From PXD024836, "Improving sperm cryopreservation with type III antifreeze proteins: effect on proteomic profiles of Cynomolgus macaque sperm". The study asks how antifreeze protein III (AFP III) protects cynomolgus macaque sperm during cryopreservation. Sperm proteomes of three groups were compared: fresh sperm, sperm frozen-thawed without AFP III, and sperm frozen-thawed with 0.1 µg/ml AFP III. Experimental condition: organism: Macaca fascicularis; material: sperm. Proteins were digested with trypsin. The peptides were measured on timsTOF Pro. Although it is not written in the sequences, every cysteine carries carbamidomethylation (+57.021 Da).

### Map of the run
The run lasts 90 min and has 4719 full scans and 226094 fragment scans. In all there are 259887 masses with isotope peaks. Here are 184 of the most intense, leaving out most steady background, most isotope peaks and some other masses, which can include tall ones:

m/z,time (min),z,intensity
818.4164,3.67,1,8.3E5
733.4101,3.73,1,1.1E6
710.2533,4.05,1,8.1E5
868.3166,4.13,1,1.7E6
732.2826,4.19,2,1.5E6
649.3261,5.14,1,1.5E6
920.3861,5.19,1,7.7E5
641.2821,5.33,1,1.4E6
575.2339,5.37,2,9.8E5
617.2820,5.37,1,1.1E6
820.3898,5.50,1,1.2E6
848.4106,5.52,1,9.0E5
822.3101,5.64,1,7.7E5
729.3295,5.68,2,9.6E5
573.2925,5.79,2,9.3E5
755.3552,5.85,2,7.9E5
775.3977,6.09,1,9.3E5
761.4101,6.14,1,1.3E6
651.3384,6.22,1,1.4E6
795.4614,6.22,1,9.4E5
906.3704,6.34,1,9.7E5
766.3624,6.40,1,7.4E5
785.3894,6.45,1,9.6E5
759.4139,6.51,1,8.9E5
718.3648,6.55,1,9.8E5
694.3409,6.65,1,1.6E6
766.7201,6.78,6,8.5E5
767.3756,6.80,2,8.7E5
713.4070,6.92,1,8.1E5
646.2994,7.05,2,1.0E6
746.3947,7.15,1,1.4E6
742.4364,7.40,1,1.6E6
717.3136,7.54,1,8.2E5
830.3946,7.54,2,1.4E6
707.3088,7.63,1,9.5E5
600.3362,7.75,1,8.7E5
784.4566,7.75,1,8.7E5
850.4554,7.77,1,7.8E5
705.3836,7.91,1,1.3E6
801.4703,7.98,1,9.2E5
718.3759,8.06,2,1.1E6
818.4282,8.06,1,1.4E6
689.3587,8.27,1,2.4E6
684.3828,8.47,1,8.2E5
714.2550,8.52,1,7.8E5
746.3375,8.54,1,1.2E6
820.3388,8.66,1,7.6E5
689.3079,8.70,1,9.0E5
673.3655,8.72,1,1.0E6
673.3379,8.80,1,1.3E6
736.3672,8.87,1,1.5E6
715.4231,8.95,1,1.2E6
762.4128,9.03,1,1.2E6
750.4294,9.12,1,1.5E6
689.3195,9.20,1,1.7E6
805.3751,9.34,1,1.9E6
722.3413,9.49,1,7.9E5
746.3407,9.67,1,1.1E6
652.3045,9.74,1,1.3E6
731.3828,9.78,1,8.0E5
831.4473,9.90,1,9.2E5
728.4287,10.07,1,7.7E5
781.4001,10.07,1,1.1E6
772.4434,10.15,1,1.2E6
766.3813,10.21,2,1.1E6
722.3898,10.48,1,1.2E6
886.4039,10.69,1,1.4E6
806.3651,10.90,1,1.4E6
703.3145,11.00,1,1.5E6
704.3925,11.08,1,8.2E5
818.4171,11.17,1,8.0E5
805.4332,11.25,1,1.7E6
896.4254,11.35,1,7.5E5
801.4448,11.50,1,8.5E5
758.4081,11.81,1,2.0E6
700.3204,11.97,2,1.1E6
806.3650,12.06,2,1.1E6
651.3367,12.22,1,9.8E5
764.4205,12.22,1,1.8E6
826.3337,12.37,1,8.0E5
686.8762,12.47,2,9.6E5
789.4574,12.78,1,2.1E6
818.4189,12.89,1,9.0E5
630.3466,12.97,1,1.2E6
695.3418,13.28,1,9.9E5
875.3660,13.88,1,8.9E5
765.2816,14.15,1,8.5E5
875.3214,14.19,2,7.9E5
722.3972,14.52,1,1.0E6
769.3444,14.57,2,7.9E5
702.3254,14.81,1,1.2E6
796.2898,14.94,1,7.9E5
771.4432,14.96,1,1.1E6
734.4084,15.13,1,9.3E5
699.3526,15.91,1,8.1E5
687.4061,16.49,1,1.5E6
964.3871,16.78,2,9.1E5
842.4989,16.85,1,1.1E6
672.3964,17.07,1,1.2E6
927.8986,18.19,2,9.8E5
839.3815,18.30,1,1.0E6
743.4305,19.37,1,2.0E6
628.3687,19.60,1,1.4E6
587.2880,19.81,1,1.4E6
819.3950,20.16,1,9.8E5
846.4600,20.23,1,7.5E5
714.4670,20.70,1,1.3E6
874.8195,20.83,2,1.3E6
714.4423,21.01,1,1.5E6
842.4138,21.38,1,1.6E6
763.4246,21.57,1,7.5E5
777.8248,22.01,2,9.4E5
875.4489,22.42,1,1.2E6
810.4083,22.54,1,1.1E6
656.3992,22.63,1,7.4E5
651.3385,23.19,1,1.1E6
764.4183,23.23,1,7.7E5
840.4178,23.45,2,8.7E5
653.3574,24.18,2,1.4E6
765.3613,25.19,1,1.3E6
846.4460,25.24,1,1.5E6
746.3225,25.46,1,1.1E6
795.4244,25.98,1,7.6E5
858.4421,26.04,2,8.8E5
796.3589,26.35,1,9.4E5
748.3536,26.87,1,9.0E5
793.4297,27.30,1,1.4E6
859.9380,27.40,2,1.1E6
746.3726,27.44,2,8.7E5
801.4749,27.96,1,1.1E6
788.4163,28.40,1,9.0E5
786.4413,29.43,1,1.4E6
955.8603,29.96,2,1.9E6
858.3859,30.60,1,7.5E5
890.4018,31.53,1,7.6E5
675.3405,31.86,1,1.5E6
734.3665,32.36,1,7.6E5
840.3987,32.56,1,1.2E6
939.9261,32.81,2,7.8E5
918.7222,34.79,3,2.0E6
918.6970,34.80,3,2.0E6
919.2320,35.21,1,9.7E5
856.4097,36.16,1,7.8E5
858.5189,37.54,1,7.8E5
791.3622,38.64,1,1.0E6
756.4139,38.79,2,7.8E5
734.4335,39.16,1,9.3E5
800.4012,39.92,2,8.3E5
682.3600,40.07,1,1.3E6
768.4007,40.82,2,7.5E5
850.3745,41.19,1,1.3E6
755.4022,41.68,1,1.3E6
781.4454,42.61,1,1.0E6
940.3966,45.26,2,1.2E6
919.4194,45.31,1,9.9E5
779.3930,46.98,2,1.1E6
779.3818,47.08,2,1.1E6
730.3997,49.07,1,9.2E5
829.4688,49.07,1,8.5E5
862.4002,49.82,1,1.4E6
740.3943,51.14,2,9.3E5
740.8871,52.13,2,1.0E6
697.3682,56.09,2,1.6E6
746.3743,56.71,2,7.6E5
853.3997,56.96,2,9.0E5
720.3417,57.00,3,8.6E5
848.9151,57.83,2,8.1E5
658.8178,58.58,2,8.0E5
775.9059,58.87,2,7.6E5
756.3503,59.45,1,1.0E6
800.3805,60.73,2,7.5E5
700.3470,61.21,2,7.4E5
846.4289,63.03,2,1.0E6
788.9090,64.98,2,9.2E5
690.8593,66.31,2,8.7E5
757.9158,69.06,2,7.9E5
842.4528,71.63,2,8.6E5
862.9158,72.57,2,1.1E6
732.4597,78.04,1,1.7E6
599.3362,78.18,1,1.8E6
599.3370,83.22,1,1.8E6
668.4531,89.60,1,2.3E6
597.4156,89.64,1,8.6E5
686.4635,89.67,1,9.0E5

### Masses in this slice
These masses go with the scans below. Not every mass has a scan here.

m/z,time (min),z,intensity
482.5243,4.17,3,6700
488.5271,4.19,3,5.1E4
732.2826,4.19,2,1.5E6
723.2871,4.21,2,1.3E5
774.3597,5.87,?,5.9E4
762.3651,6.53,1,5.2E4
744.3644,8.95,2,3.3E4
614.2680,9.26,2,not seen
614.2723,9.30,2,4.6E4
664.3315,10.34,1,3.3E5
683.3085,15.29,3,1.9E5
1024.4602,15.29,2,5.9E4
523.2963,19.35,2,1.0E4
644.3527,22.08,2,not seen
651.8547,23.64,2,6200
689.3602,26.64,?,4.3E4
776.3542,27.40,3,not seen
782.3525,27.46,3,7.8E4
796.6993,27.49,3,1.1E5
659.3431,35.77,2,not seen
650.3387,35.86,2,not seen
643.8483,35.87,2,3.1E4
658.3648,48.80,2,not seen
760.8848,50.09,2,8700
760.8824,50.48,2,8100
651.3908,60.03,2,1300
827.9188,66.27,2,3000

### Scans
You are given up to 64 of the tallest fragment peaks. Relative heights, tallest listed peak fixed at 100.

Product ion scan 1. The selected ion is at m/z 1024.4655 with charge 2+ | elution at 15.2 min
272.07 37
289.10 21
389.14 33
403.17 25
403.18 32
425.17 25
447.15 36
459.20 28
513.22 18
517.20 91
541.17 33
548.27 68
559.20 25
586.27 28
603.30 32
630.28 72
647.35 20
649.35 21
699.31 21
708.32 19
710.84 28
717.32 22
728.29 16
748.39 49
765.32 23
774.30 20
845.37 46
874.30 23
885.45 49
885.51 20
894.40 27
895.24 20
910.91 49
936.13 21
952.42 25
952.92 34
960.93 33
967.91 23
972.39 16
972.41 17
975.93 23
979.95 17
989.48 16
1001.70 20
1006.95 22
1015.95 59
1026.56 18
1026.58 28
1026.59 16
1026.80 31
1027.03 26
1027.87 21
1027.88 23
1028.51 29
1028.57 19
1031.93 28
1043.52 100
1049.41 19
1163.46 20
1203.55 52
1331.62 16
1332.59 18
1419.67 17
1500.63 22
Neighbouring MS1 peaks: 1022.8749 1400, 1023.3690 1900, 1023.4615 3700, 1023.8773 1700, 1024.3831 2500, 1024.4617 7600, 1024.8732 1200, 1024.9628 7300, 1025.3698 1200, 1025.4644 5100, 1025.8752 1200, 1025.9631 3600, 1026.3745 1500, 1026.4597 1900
Potential peptides: {"VECQISQCGTHTVCQLK": "99%"}
Matched peaks: 548.27: y4 | 647.35: y5 | 748.39: y6 | 885.45: y7 | 1043.52: y9 | 1203.55: y10 | 1331.62: y11 | 389.14: b3 | 517.20: b4 | 630.28: b5 | 717.32: b6 | 845.37: b7 | 1163.46: b10 | 1500.63: b13 | 699.31: b6-H2O | 1015.95: parent-NH3++

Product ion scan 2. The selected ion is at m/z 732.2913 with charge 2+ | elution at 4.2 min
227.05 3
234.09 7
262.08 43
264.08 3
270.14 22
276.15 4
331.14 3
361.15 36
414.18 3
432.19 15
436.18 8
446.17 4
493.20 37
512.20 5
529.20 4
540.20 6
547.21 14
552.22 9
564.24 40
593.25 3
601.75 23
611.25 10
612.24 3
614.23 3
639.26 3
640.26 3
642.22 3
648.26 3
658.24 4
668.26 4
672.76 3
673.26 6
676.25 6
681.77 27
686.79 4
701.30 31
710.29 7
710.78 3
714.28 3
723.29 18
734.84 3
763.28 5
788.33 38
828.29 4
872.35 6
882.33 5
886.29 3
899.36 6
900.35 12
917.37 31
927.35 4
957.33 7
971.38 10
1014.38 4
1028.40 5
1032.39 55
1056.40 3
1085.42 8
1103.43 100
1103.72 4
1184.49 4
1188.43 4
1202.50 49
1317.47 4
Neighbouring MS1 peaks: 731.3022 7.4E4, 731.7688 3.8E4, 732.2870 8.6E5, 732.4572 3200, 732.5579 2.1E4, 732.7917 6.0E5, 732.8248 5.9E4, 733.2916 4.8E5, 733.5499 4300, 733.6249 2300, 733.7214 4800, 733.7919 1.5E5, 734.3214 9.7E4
Potential peptides: {"TCVADESHAGCEK": "99%"}
Matched peaks: 276.15: y2 | 436.18: y3 | 493.20: y4 | 564.24: y5 | 701.30: y6 | 788.33: y7 | 917.37: y8 | 1032.39: y9 | 1103.43: y10 | 552.22: y10++ | 1202.50: y11 | 601.75: y11++ | 681.77: y12++ | 262.08: b2 | 361.15: b3 | 432.19: b4 | 547.21: b5 | 676.25: b6 | 763.28: b7 | 900.35: b8 | 971.38: b9 | 1028.40: b10 | 1188.43: b11 | 1317.47: b12 | 899.36: y8-H2O | 1014.38: y9-H2O | 1085.42: y10-H2O | 1184.49: y11-H2O | 672.76: y12-H2O++ | 673.26: y12-NH3++ | 414.18: b4-H2O | 529.20: b5-H2O | 658.24: b6-H2O | 882.33: b8-H2O | 234.09: a2 | 648.26: a6 | 872.35: a8 | 723.29: parent-H2O++ | 331.14: internal CVA | 446.17: internal CVAD

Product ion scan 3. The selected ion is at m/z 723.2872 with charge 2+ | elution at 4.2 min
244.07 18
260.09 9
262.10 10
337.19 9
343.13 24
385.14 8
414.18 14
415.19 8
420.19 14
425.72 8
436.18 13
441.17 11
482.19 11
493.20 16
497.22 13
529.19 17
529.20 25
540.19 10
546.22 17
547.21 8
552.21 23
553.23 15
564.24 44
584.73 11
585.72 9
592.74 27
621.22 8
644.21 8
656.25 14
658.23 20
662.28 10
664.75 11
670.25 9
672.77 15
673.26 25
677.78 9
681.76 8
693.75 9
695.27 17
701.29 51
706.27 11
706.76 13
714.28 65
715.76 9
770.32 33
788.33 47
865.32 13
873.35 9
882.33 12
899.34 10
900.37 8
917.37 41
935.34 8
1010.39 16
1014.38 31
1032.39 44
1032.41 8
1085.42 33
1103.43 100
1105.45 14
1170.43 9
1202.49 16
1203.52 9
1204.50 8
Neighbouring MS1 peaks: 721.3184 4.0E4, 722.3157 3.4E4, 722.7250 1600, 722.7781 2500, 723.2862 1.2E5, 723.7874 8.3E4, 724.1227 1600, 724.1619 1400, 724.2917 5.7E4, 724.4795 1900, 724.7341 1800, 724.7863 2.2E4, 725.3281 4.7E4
Relative to scan 2, this peptide measures about 18.01 Da lighter. Shared peaks include that scan's y6, y7, y8, y9, y10, y10++, y11 and y12++. Shifted by that mass: scan 2's b2 to 244.07, b3 to 343.13, b4 to 414.18, b5 to 529.20, b6 to 658.23.
Potential peptides: {"T[Dehydrated]CVADESHAGCEK": "90%"}
Matched peaks: 436.18: y3 | 493.20: y4 | 564.24: y5 | 701.29: y6 | 788.33: y7 | 917.37: y8 | 1032.41: y9 | 1103.43: y10 | 552.21: y10++ | 1202.49: y11 | 681.76: y12++ | 244.07: b2 | 343.13: b3 | 414.18: b4 | 529.20: b5 | 658.23: b6 | 882.33: b8 | 1010.39: b10 | 1170.43: b11 | 585.72: b11++ | 546.22: y5-H2O | 547.21: y5-NH3 | 770.32: y7-H2O | 1014.38: y9-H2O | 1085.42: y10-H2O | 592.74: y11-H2O++ | 672.77: y12-H2O++ | 673.26: y12-NH3++ | 935.34: b9-H2O | 714.28: parent-H2O++

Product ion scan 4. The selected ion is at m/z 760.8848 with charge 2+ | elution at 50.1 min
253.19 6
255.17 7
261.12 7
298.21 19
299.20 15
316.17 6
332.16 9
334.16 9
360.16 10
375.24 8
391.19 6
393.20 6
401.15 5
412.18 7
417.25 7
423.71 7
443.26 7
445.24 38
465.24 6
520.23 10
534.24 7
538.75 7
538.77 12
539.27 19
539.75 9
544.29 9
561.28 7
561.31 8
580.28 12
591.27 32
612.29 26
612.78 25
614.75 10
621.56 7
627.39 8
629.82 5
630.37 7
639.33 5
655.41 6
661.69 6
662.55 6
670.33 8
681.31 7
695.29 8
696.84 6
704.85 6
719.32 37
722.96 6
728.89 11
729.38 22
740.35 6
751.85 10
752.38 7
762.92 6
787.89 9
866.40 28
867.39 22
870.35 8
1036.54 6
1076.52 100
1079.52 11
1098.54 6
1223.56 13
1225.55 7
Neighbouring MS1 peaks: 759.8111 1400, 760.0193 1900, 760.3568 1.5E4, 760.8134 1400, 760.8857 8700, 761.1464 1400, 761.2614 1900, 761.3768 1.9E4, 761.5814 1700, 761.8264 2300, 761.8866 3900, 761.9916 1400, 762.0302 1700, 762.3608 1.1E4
Potential peptides: {"IALM[Oxidation]PLFQAETDR": "99%"}
Matched peaks: 391.19: y3 | 520.23: y4 | 591.27: y5 | 719.32: y6 | 360.16: y6++ | 866.40: y7 | 1076.52: y9 | 538.77: y9++ | 1223.56: y10 | 612.29: y10++ | 298.21: b3 | 445.24: b4 | 580.28: y10-CH4SO++ | 417.25: a4 | 728.89: parent-CH4SO++ | 752.38: parent-NH3++

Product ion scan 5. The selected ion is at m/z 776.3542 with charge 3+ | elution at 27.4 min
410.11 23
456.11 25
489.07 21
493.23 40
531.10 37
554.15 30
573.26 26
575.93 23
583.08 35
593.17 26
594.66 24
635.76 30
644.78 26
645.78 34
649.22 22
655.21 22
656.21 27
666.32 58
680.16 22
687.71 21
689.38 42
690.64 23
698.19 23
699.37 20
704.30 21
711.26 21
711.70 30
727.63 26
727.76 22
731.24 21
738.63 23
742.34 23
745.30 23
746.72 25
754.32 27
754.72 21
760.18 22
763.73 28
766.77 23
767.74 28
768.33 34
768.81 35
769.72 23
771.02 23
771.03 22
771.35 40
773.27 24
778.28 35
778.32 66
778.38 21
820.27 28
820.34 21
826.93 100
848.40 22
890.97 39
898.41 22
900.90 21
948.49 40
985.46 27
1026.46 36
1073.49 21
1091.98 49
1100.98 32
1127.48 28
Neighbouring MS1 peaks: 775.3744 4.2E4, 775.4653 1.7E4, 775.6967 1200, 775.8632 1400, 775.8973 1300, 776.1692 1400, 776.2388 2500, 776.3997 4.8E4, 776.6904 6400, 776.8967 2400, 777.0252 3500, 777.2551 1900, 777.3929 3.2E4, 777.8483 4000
Potential peptides: {"[Glu->pyro-Glu]-ECCDKPLLEKSHCIAEVEK": "35%"}
Matched peaks: 848.40: y7 | 985.46: y8 | 493.23: y8++ | 826.93: y14++ | 890.97: y15++ | 948.49: y16++ | 1127.48: b9 | 820.34: b13++ | 1026.46: b17++

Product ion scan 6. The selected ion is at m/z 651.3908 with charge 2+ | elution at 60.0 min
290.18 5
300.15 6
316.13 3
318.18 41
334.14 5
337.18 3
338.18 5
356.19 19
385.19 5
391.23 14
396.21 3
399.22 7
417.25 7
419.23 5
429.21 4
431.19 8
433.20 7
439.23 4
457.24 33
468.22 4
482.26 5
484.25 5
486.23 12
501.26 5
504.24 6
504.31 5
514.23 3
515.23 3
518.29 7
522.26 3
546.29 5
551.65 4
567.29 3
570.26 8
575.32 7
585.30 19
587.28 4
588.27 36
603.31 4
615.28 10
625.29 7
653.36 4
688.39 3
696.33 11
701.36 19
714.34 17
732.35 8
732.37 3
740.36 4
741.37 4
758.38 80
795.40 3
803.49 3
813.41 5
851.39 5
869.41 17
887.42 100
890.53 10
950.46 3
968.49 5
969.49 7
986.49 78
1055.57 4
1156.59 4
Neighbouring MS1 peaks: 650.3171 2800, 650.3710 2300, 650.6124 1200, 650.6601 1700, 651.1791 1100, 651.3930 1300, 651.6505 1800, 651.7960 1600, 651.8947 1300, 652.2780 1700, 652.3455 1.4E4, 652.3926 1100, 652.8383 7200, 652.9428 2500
Potential peptides: {"IGLQSSIVIPFK": "90%"}
Matched peaks: 391.23: y3 | 504.31: y4 | 803.49: y7 | 890.53: y8 | 482.26: b5-NH3

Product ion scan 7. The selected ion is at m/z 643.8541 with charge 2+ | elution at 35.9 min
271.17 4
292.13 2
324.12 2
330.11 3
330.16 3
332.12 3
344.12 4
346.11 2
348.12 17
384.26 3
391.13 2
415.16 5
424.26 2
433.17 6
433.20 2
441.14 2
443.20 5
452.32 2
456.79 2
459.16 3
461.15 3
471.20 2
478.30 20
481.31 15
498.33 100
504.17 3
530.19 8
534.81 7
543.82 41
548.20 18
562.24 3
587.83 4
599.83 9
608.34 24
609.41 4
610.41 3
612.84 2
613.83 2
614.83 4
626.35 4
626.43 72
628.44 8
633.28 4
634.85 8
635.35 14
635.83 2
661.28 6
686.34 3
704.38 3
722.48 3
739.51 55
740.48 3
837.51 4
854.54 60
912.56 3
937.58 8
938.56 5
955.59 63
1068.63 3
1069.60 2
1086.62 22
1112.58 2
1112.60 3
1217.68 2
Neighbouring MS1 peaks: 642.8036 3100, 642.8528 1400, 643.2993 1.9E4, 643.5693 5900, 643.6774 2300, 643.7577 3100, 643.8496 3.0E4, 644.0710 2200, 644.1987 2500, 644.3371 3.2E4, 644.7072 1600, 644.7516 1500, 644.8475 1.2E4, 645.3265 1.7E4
Potential peptides: {"AEMTDIKPILR": "99%"}
Matched peaks: 498.33: y4 | 626.43: y5 | 739.51: y6 | 854.54: y7 | 955.59: y8 | 478.30: y8++ | 1086.62: y9 | 543.82: y9++ | 608.34: y10++ | 332.12: b3 | 433.17: b4 | 548.20: b5 | 661.28: b6 | 1112.60: b10 | 271.17: y2-NH3 | 384.26: y3-NH3 | 481.31: y4-NH3 | 609.41: y5-NH3 | 722.48: y6-NH3 | 837.51: y7-NH3 | 937.58: y8-H2O | 938.56: y8-NH3 | 1068.63: y9-H2O | 1069.60: y9-NH3 | 534.81: y9-H2O++ | 599.83: y10-NH3++ | 415.16: b4-H2O | 530.19: b5-H2O | 633.28: a6 | 634.85: parent-H2O++ | 635.35: parent-NH3++ | 330.11: internal MTD-H2O | 330.16: internal TDI | 348.12: internal MTD | 452.32: internal IKPI

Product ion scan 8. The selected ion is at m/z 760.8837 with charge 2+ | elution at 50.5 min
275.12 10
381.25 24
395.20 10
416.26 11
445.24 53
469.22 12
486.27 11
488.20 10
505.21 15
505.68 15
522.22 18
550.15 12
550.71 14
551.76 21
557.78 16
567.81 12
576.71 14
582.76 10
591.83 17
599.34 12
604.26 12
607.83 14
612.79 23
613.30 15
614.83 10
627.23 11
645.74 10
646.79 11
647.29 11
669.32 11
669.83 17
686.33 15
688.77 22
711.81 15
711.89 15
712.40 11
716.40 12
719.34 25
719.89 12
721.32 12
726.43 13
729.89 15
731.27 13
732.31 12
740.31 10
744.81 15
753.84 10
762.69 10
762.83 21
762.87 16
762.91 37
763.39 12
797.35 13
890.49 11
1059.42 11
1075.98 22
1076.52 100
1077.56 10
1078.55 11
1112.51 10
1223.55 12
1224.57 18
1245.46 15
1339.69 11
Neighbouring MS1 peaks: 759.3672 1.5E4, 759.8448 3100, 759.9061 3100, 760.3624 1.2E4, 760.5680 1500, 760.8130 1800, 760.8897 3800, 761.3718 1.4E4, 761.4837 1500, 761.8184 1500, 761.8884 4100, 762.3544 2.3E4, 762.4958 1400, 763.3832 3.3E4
The same precursor as scan 4 and at about the same time. Recurring here: scan 4's b4, y6, y9 and y10.
Potential peptides: {"IALM[Oxidation]PLFQAETDR": "90%"}
Matched peaks: 719.34: y6 | 1076.52: y9 | 1223.55: y10 | 445.24: b4

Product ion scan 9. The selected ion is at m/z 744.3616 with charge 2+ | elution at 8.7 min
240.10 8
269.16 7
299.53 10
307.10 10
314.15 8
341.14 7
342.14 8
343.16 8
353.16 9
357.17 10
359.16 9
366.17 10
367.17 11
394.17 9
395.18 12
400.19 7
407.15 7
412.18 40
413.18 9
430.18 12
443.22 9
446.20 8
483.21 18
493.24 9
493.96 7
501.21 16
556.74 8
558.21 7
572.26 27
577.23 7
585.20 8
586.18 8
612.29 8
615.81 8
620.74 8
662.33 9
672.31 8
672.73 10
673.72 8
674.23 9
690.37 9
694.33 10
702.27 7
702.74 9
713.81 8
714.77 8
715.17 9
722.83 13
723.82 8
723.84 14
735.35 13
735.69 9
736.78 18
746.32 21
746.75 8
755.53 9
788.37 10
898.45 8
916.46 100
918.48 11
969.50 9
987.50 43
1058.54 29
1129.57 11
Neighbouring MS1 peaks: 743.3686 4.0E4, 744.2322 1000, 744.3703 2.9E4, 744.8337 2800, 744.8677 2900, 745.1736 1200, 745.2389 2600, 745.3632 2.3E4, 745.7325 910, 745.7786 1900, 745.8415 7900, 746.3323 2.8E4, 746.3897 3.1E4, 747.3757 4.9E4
Potential peptides: {"EQTAAAPENISTQK": "90%"}
Matched peaks: 690.37: y6 | 916.46: y8 | 987.50: y9 | 1058.54: y10 | 1129.57: y11 | 615.81: y12++ | 430.18: b4 | 572.26: b6 | 898.45: y8-H2O | 240.10: b2-H2O | 341.14: b3-H2O | 483.21: b5-H2O | 357.17: internal ENI

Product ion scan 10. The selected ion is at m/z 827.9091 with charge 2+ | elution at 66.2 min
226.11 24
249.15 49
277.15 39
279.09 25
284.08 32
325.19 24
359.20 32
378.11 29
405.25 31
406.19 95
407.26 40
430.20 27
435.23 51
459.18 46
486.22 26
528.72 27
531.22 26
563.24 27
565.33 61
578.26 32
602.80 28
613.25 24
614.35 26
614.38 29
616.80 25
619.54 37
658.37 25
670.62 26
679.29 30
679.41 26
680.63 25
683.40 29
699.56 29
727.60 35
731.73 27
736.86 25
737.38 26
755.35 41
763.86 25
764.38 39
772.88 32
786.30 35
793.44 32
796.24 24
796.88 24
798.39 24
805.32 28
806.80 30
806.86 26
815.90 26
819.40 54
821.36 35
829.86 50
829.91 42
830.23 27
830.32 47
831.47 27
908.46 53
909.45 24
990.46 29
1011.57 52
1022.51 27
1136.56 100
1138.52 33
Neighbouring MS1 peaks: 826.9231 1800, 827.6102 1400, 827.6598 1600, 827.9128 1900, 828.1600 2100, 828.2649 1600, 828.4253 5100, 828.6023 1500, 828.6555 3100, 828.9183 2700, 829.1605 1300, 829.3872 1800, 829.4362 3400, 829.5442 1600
Potential peptides: {"YLELNNN[Deamidated]DIASFLK": "95%"}
Matched peaks: 407.26: y3 | 565.33: y5 | 793.44: y7 | 908.46: y8 | 1022.51: y9 | 1136.56: y10 | 277.15: b2 | 406.19: b3 | 616.80: y11-NH3++ | 737.38: y13-H2O++ | 249.15: a2 | 819.40: parent-NH3++

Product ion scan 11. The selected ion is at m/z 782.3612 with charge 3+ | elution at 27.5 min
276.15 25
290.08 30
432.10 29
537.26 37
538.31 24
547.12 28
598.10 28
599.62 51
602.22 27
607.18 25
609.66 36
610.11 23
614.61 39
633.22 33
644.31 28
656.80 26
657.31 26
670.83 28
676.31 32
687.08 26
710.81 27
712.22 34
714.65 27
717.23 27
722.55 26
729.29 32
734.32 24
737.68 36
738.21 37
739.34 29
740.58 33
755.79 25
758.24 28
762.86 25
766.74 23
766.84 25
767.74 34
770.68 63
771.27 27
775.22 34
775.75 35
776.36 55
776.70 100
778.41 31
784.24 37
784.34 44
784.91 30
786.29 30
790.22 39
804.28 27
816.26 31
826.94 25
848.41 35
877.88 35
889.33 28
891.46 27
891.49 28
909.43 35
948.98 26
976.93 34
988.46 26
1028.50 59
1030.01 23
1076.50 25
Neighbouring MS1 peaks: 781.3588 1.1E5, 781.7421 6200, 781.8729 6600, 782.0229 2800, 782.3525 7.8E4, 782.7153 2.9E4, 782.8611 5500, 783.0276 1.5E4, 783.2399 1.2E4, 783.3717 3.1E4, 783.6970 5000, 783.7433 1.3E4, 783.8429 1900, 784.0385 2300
Potential peptides: {"ECCDKPLLEKSHCIAEVEK": "90%"}
Matched peaks: 276.15: y2 | 848.41: y7 | 778.41: y13++ | 826.94: y14++ | 1028.50: y17++ | 290.08: b2 | 656.80: y11-NH3++ | 432.10: b3-H2O | 547.12: b4-H2O | 976.93: b16-H2O++ | 776.36: parent-H2O+++ | 776.70: parent-NH3+++ | 657.31: y11-NH3++ isotope

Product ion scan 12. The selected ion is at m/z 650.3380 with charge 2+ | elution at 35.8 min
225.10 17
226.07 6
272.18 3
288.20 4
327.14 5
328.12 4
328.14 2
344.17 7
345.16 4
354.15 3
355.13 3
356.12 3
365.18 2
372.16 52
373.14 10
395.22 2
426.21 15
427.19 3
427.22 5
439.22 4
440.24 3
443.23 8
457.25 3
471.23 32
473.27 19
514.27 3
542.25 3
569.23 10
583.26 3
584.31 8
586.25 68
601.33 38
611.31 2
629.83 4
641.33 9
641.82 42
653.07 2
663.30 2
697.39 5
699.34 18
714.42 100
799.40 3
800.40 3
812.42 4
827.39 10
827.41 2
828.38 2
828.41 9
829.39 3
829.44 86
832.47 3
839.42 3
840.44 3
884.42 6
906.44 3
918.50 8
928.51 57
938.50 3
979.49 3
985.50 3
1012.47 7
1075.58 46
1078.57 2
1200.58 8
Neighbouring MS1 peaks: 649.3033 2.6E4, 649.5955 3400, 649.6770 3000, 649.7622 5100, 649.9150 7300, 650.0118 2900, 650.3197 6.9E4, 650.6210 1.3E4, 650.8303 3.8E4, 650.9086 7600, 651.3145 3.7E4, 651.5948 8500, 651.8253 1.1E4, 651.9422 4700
Potential peptides: unidentified

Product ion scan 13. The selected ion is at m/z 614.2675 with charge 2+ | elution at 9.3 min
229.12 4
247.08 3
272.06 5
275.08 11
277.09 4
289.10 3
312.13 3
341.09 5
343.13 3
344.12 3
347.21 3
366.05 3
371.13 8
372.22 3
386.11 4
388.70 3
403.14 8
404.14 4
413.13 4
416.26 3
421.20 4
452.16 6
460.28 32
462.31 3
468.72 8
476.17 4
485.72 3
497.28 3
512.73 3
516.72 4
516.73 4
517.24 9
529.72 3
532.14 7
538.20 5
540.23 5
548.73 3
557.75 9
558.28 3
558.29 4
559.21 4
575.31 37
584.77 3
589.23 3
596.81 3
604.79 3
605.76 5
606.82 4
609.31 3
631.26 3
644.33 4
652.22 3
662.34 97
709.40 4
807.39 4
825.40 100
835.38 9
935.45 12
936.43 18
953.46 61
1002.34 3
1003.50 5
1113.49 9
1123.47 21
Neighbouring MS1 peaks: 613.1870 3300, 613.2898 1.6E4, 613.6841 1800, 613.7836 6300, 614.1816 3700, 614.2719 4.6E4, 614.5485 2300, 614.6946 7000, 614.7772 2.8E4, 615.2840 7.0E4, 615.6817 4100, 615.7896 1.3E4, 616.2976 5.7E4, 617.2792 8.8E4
Potential peptides: {"NCQYSDTLAR": "99%"}
Matched peaks: 460.28: y4 | 575.31: y5 | 662.34: y6 | 825.40: y7 | 953.46: y8 | 1113.49: y9 | 275.08: b2 | 403.14: b3 | 558.28: y5-NH3 | 644.33: y6-H2O | 807.39: y7-H2O | 935.45: y8-H2O | 936.43: y8-NH3 | 468.72: y8-NH3++ | 548.73: y9-NH3++ | 386.11: b3-NH3 | 247.08: a2 | 605.76: parent-NH3++ | 452.16: internal CQY

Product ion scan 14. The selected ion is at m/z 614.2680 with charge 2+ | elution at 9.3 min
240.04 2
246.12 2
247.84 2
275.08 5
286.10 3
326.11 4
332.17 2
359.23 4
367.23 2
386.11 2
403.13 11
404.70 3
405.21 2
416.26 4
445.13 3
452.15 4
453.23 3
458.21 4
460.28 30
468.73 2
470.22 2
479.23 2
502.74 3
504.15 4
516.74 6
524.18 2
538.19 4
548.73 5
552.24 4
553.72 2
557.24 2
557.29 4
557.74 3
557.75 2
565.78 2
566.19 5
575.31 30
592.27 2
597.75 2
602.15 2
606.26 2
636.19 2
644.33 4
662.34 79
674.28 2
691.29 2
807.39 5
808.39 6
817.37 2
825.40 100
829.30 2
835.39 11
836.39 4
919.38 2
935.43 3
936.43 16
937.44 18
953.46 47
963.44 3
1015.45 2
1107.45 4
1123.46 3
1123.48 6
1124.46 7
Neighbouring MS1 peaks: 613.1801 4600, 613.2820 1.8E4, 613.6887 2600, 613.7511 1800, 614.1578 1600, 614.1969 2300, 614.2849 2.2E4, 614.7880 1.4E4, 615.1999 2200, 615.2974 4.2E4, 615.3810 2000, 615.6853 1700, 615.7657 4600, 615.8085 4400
Same precursor as scan 13 and at about the same time. Recurring here: that scan's b2, b3, y4, y5, y6, y7 and y8.
Potential peptides: {"NCQYSDTLAR": "99%"}
Matched peaks: 359.23: y3 | 460.28: y4 | 575.31: y5 | 662.34: y6 | 825.40: y7 | 953.46: y8 | 557.24: y9++ | 275.08: b2 | 403.13: b3 | 566.19: b4 | 557.29: y5-H2O | 644.33: y6-H2O | 807.39: y7-H2O | 936.43: y8-NH3 | 548.73: y9-NH3++ | 386.11: b3-NH3 | 636.19: b5-NH3 | 452.15: internal CQY | 937.44: y8-NH3 isotope

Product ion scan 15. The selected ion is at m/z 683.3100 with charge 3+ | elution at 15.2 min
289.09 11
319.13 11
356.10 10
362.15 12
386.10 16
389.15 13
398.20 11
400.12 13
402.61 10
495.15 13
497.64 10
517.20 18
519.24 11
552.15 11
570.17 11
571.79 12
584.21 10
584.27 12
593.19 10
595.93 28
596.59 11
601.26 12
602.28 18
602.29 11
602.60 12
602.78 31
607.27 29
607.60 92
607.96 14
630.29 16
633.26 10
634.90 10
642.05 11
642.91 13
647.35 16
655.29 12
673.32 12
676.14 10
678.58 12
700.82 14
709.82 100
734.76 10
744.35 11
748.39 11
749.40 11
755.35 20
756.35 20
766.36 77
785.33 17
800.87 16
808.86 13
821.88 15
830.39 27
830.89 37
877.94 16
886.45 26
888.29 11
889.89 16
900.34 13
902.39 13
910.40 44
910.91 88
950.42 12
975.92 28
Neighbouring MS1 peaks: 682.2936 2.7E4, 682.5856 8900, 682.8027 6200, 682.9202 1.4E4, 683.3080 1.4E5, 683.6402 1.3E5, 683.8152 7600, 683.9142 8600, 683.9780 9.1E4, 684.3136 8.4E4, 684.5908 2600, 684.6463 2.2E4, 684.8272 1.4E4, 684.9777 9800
Same neutral mass as scan 1, at another charge and at about the same time. Shared peaks include that scan's b3, b4, b5, y5 and y6.
Potential peptides: {"VECQISQCGTHTVCQLK": "90%"}
Matched peaks: 647.35: y5 | 748.39: y6 | 602.28: y10++ | 709.82: y12++ | 766.36: y13++ | 830.39: y14++ | 910.40: y15++ | 607.27: y15+++ | 389.15: b3 | 517.20: b4 | 630.29: b5 | 700.82: y12-H2O++ | 821.88: y14-NH3++ | 602.29: a5 | 830.89: y14++ isotope | 910.91: y15++ isotope

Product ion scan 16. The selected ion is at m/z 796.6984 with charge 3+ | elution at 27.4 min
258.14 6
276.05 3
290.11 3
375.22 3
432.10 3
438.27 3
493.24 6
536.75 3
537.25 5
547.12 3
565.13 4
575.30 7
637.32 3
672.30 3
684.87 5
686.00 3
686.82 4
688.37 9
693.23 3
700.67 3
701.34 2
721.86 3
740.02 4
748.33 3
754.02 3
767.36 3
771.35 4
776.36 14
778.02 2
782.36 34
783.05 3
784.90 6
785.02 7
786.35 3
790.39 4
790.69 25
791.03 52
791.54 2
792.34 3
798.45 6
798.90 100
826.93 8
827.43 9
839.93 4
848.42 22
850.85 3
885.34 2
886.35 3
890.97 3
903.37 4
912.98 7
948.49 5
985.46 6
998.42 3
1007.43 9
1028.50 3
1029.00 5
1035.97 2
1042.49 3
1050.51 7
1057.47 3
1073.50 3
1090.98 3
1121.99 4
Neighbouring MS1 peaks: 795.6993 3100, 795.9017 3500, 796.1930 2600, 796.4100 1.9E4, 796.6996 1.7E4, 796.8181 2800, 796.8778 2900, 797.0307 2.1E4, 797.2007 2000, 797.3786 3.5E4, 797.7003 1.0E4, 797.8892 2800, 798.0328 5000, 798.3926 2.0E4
Potential peptides: {"ECCDKPLLEK[Carbamyl]SHCIAEVEK": "90%"}
Matched peaks: 375.22: y3 | 575.30: y5 | 688.37: y6 | 848.42: y7 | 985.46: y8 | 493.24: y8++ | 536.75: y9++ | 686.82: y11++ | 565.13: b4 | 693.23: b5 | 903.37: b7 | 850.85: b13++ | 1007.43: b16++ | 258.14: y2-H2O | 839.93: y14-NH3++ | 432.10: b3-H2O | 547.12: b4-H2O | 885.34: b7-H2O | 886.35: b7-NH3 | 998.42: b16-H2O++ | 790.69: parent-H2O+++ | 791.03: parent-NH3+++

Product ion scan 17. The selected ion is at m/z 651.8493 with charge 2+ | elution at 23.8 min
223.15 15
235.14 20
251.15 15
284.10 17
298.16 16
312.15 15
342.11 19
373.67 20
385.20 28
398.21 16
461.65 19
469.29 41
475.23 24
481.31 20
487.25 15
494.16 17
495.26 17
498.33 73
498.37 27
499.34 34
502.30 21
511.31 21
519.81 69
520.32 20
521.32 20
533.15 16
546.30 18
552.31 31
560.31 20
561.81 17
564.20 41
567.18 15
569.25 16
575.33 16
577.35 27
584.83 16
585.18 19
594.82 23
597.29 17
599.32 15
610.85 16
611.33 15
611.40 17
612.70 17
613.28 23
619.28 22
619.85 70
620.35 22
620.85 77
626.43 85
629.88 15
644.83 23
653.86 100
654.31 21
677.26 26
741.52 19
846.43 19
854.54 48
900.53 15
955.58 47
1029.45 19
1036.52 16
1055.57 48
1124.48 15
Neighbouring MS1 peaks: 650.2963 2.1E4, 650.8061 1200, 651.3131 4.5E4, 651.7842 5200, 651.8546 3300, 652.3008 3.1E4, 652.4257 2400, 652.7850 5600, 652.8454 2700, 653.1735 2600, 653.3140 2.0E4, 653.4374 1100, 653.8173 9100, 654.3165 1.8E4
Compared with scan 7, this peptide measures about 15.99 Da heavier. The peaks in common include scan 7's y5, y7 and y8. Shifted by that mass: scan 7's b5 to 564.20.
Potential peptides: {"AEM[Oxidation]TDIKPILR": "55%"}
Matched peaks: 626.43: y5 | 854.54: y7 | 955.58: y8 | 564.20: b5 | 481.31: y4-NH3 | 469.29: y8-H2O++

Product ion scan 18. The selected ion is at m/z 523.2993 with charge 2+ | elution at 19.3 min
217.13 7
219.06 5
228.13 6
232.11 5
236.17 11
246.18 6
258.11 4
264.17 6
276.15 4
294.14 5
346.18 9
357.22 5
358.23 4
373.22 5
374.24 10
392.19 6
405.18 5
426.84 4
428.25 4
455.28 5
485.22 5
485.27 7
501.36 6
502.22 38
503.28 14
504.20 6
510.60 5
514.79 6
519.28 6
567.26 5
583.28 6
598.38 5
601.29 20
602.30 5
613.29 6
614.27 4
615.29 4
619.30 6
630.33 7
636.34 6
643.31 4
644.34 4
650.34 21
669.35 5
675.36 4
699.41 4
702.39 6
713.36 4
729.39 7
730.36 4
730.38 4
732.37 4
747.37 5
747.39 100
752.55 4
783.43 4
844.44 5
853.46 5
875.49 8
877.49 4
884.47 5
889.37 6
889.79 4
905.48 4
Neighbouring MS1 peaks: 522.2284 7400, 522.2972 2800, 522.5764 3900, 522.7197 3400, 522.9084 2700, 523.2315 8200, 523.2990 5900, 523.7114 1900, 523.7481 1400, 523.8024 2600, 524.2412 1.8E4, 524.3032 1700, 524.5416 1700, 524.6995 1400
Potential peptides: {"GLKPFEQVK": "99%"}
Matched peaks: 246.18: y2 | 374.24: y3 | 503.28: y4 | 650.34: y5 | 747.39: y6 | 875.49: y7 | 729.39: y6-H2O | 514.79: parent-NH3++ | 502.22: internal PFEQ | 601.29: internal PFEQV

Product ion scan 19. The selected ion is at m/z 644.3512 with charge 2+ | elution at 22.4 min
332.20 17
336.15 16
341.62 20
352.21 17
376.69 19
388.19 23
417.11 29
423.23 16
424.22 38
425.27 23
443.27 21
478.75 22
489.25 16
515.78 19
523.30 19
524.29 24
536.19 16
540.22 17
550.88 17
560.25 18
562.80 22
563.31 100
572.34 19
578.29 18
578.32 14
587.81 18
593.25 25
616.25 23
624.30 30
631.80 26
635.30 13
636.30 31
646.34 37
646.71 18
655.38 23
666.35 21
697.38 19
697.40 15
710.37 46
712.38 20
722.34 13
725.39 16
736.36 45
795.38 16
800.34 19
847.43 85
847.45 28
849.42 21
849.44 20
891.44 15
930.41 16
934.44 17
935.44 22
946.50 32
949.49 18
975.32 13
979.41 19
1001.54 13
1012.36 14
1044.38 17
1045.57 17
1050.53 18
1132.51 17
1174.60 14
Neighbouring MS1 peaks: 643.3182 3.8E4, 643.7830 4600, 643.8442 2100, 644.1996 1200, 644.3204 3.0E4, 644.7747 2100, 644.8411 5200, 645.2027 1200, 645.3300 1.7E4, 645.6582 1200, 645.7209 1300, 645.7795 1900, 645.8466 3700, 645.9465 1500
Potential peptides: {"IEVVHFTSLSR": "99%"}
Matched peaks: 563.31: y5 | 710.37: y6 | 847.45: y7 | 424.22: y7++ | 946.50: y8 | 1045.57: y9 | 523.30: y9++ | 1174.60: y10 | 587.81: y10++ | 578.32: b5 | 725.39: b6 | 697.40: a6 | 336.15: internal FTS

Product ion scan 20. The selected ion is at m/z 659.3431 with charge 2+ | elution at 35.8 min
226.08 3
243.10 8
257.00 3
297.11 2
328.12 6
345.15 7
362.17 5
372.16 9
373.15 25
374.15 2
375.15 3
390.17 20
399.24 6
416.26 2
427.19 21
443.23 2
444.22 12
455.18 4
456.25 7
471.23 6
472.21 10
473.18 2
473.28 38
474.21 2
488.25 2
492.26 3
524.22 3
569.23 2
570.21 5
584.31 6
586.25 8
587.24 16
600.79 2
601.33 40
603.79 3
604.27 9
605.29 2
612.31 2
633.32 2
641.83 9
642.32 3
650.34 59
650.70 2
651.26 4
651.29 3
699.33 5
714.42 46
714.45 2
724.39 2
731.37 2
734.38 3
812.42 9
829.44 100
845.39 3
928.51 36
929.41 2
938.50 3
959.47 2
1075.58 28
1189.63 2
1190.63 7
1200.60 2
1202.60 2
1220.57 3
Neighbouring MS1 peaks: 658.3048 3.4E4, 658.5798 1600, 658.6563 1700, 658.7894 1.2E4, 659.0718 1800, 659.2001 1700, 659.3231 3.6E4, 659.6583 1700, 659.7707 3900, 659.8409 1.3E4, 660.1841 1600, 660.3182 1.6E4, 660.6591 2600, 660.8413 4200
Potential peptides: {"QNFVDLQGQLR": "99%"}
Matched peaks: 416.26: y3 | 473.28: y4 | 601.33: y5 | 714.42: y6 | 829.44: y7 | 928.51: y8 | 1075.58: y9 | 1189.63: y10 | 243.10: b2 | 390.17: b3 | 604.27: b5 | 399.24: y3-NH3 | 456.25: y4-NH3 | 584.31: y5-NH3 | 812.42: y7-NH3 | 226.08: b2-NH3 | 372.16: b3-H2O | 373.15: b3-NH3 | 471.23: b4-H2O | 472.21: b4-NH3 | 586.25: b5-H2O | 587.24: b5-NH3 | 650.34: parent-H2O++ | 362.17: internal FVD

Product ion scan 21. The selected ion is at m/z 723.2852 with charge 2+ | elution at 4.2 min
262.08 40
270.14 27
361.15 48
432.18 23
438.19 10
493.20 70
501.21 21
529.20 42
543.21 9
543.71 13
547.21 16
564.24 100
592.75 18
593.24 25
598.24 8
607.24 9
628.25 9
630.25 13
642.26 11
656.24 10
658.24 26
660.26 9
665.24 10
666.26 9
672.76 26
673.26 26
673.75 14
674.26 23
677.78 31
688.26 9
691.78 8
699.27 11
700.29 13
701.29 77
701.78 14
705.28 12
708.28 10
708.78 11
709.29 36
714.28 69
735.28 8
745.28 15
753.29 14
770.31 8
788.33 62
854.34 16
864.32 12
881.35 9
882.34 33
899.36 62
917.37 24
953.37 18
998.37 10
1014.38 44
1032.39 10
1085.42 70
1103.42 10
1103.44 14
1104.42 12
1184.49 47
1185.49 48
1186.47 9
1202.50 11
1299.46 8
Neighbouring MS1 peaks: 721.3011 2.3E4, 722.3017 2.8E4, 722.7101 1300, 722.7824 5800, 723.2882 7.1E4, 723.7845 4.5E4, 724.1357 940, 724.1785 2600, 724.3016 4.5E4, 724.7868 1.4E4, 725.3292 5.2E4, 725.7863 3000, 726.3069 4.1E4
Same precursor as scan 3 and at about the same time. A modification may sit on another residue here, which would move the fragments between the two sites. Shared peaks include scan 3's b6, b8, y4, y5, y6 and y7.
Potential peptides: {"TCVADE[Dehydrated]SHAGCEK": "85%"}
Matched peaks: 493.20: y4 | 564.24: y5 | 701.29: y6 | 788.33: y7 | 899.36: y8 | 1014.38: y9 | 1085.42: y10 | 543.21: y10++ | 1184.49: y11 | 592.75: y11++ | 672.76: y12++ | 262.08: b2 | 361.15: b3 | 432.18: b4 | 547.21: b5 | 658.24: b6 | 745.28: b7 | 882.34: b8 | 953.37: b9 | 1299.46: b12 | 770.31: y7-H2O | 881.35: y8-H2O | 529.20: b5-H2O | 864.32: b8-H2O | 630.25: a6 | 854.34: a8 | 714.28: parent-H2O++ | 543.71: y10++ isotope | 673.26: y12++ isotope | 1185.49: y11 isotope

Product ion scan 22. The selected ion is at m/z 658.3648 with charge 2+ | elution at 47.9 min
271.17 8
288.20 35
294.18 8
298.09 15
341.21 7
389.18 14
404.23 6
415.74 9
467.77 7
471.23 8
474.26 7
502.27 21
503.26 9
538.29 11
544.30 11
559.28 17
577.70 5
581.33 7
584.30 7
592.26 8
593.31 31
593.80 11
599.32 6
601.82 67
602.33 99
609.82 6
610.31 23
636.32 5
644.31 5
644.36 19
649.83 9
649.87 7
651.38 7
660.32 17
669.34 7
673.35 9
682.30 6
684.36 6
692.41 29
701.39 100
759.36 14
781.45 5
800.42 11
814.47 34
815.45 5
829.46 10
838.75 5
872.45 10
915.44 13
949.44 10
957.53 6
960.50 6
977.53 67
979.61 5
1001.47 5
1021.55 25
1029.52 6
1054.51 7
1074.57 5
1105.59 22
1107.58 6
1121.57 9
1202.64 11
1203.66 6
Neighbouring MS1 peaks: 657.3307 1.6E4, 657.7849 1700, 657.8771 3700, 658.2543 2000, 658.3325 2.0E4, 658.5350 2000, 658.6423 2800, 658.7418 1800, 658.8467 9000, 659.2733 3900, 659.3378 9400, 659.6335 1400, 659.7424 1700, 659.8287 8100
Potential peptides: {"IPQYLGQLDIR": "99%"}
Matched peaks: 288.20: y2 | 644.36: y5 | 701.39: y6 | 814.47: y7 | 977.53: y8 | 1105.59: y9 | 1202.64: y10 | 601.82: y10++ | 502.27: b4 | 800.42: b7 | 271.17: y2-NH3 | 684.36: y6-NH3 | 960.50: y8-NH3 | 544.30: y9-H2O++ | 593.31: y10-NH3++ | 474.26: a4 | 649.87: parent-NH3++ | 389.18: internal PQY | 602.33: y10++ isotope

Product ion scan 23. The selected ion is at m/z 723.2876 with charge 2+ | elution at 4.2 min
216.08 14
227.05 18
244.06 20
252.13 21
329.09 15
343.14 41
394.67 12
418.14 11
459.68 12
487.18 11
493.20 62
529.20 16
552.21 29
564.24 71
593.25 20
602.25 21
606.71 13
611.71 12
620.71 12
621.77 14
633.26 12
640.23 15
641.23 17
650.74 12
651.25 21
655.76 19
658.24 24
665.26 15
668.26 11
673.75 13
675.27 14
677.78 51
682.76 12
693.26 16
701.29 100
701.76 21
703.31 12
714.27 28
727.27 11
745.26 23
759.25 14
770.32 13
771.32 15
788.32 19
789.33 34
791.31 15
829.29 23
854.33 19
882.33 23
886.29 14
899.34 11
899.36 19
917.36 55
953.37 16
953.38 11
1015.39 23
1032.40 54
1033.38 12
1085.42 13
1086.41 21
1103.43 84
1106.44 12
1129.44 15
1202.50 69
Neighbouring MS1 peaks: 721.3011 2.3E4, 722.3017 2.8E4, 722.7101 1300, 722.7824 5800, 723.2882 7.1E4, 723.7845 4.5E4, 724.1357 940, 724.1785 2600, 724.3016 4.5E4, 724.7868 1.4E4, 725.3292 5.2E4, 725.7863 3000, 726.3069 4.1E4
Same precursor as scan 3 and at about the same time. Shared peaks include scan 3's y5, y6, y7, y8, y9, y10, y10++ and y11.
Potential peptides: {"T[Dehydrated]CVADESHAGCEK": "90%"}
Matched peaks: 493.20: y4 | 564.24: y5 | 701.29: y6 | 788.32: y7 | 394.67: y7++ | 917.36: y8 | 1032.40: y9 | 1103.43: y10 | 552.21: y10++ | 1202.50: y11 | 343.14: b3 | 529.20: b5 | 658.24: b6 | 745.26: b7 | 882.33: b8 | 953.37: b9 | 770.32: y7-H2O | 899.36: y8-H2O | 1085.42: y10-H2O | 1086.41: y10-NH3 | 593.25: y11-NH3++ | 640.23: b6-H2O | 727.27: b7-H2O | 641.23: b12-H2O++ | 216.08: a2 | 854.33: a8 | 714.27: parent-H2O++

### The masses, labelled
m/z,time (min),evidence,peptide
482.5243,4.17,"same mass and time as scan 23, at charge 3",T[Dehydrated]CVADESHAGCEK
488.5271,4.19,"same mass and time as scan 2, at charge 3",TCVADESHAGCEK
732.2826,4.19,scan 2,TCVADESHAGCEK
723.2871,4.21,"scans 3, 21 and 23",T[Dehydrated]CVADESHAGCEK
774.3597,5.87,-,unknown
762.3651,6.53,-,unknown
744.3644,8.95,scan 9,EQTAAAPENISTQK
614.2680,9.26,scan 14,NCQYSDTLAR
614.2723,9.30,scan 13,NCQYSDTLAR
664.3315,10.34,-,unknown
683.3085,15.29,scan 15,VECQISQCGTHTVCQLK
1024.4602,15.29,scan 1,VECQISQCGTHTVCQLK
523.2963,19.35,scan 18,GLKPFEQVK
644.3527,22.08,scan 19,IEVVHFTSLSR
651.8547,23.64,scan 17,AEM[Oxidation]TDIKPILR (uncertain)
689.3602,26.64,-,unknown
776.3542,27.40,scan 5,[Glu->pyro-Glu]-ECCDKPLLEKSHCIAEVEK (only a guess)
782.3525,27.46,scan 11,ECCDKPLLEKSHCIAEVEK
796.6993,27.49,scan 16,ECCDKPLLEK[Carbamyl]SHCIAEVEK
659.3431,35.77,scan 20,QNFVDLQGQLR
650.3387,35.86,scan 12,unknown
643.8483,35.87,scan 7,AEMTDIKPILR
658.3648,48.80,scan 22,IPQYLGQLDIR
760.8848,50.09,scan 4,IALM[Oxidation]PLFQAETDR
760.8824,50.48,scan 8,IALM[Oxidation]PLFQAETDR
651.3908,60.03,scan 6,IGLQSSIVIPFK
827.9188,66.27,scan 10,YLELNNN[Deamidated]DIASFLK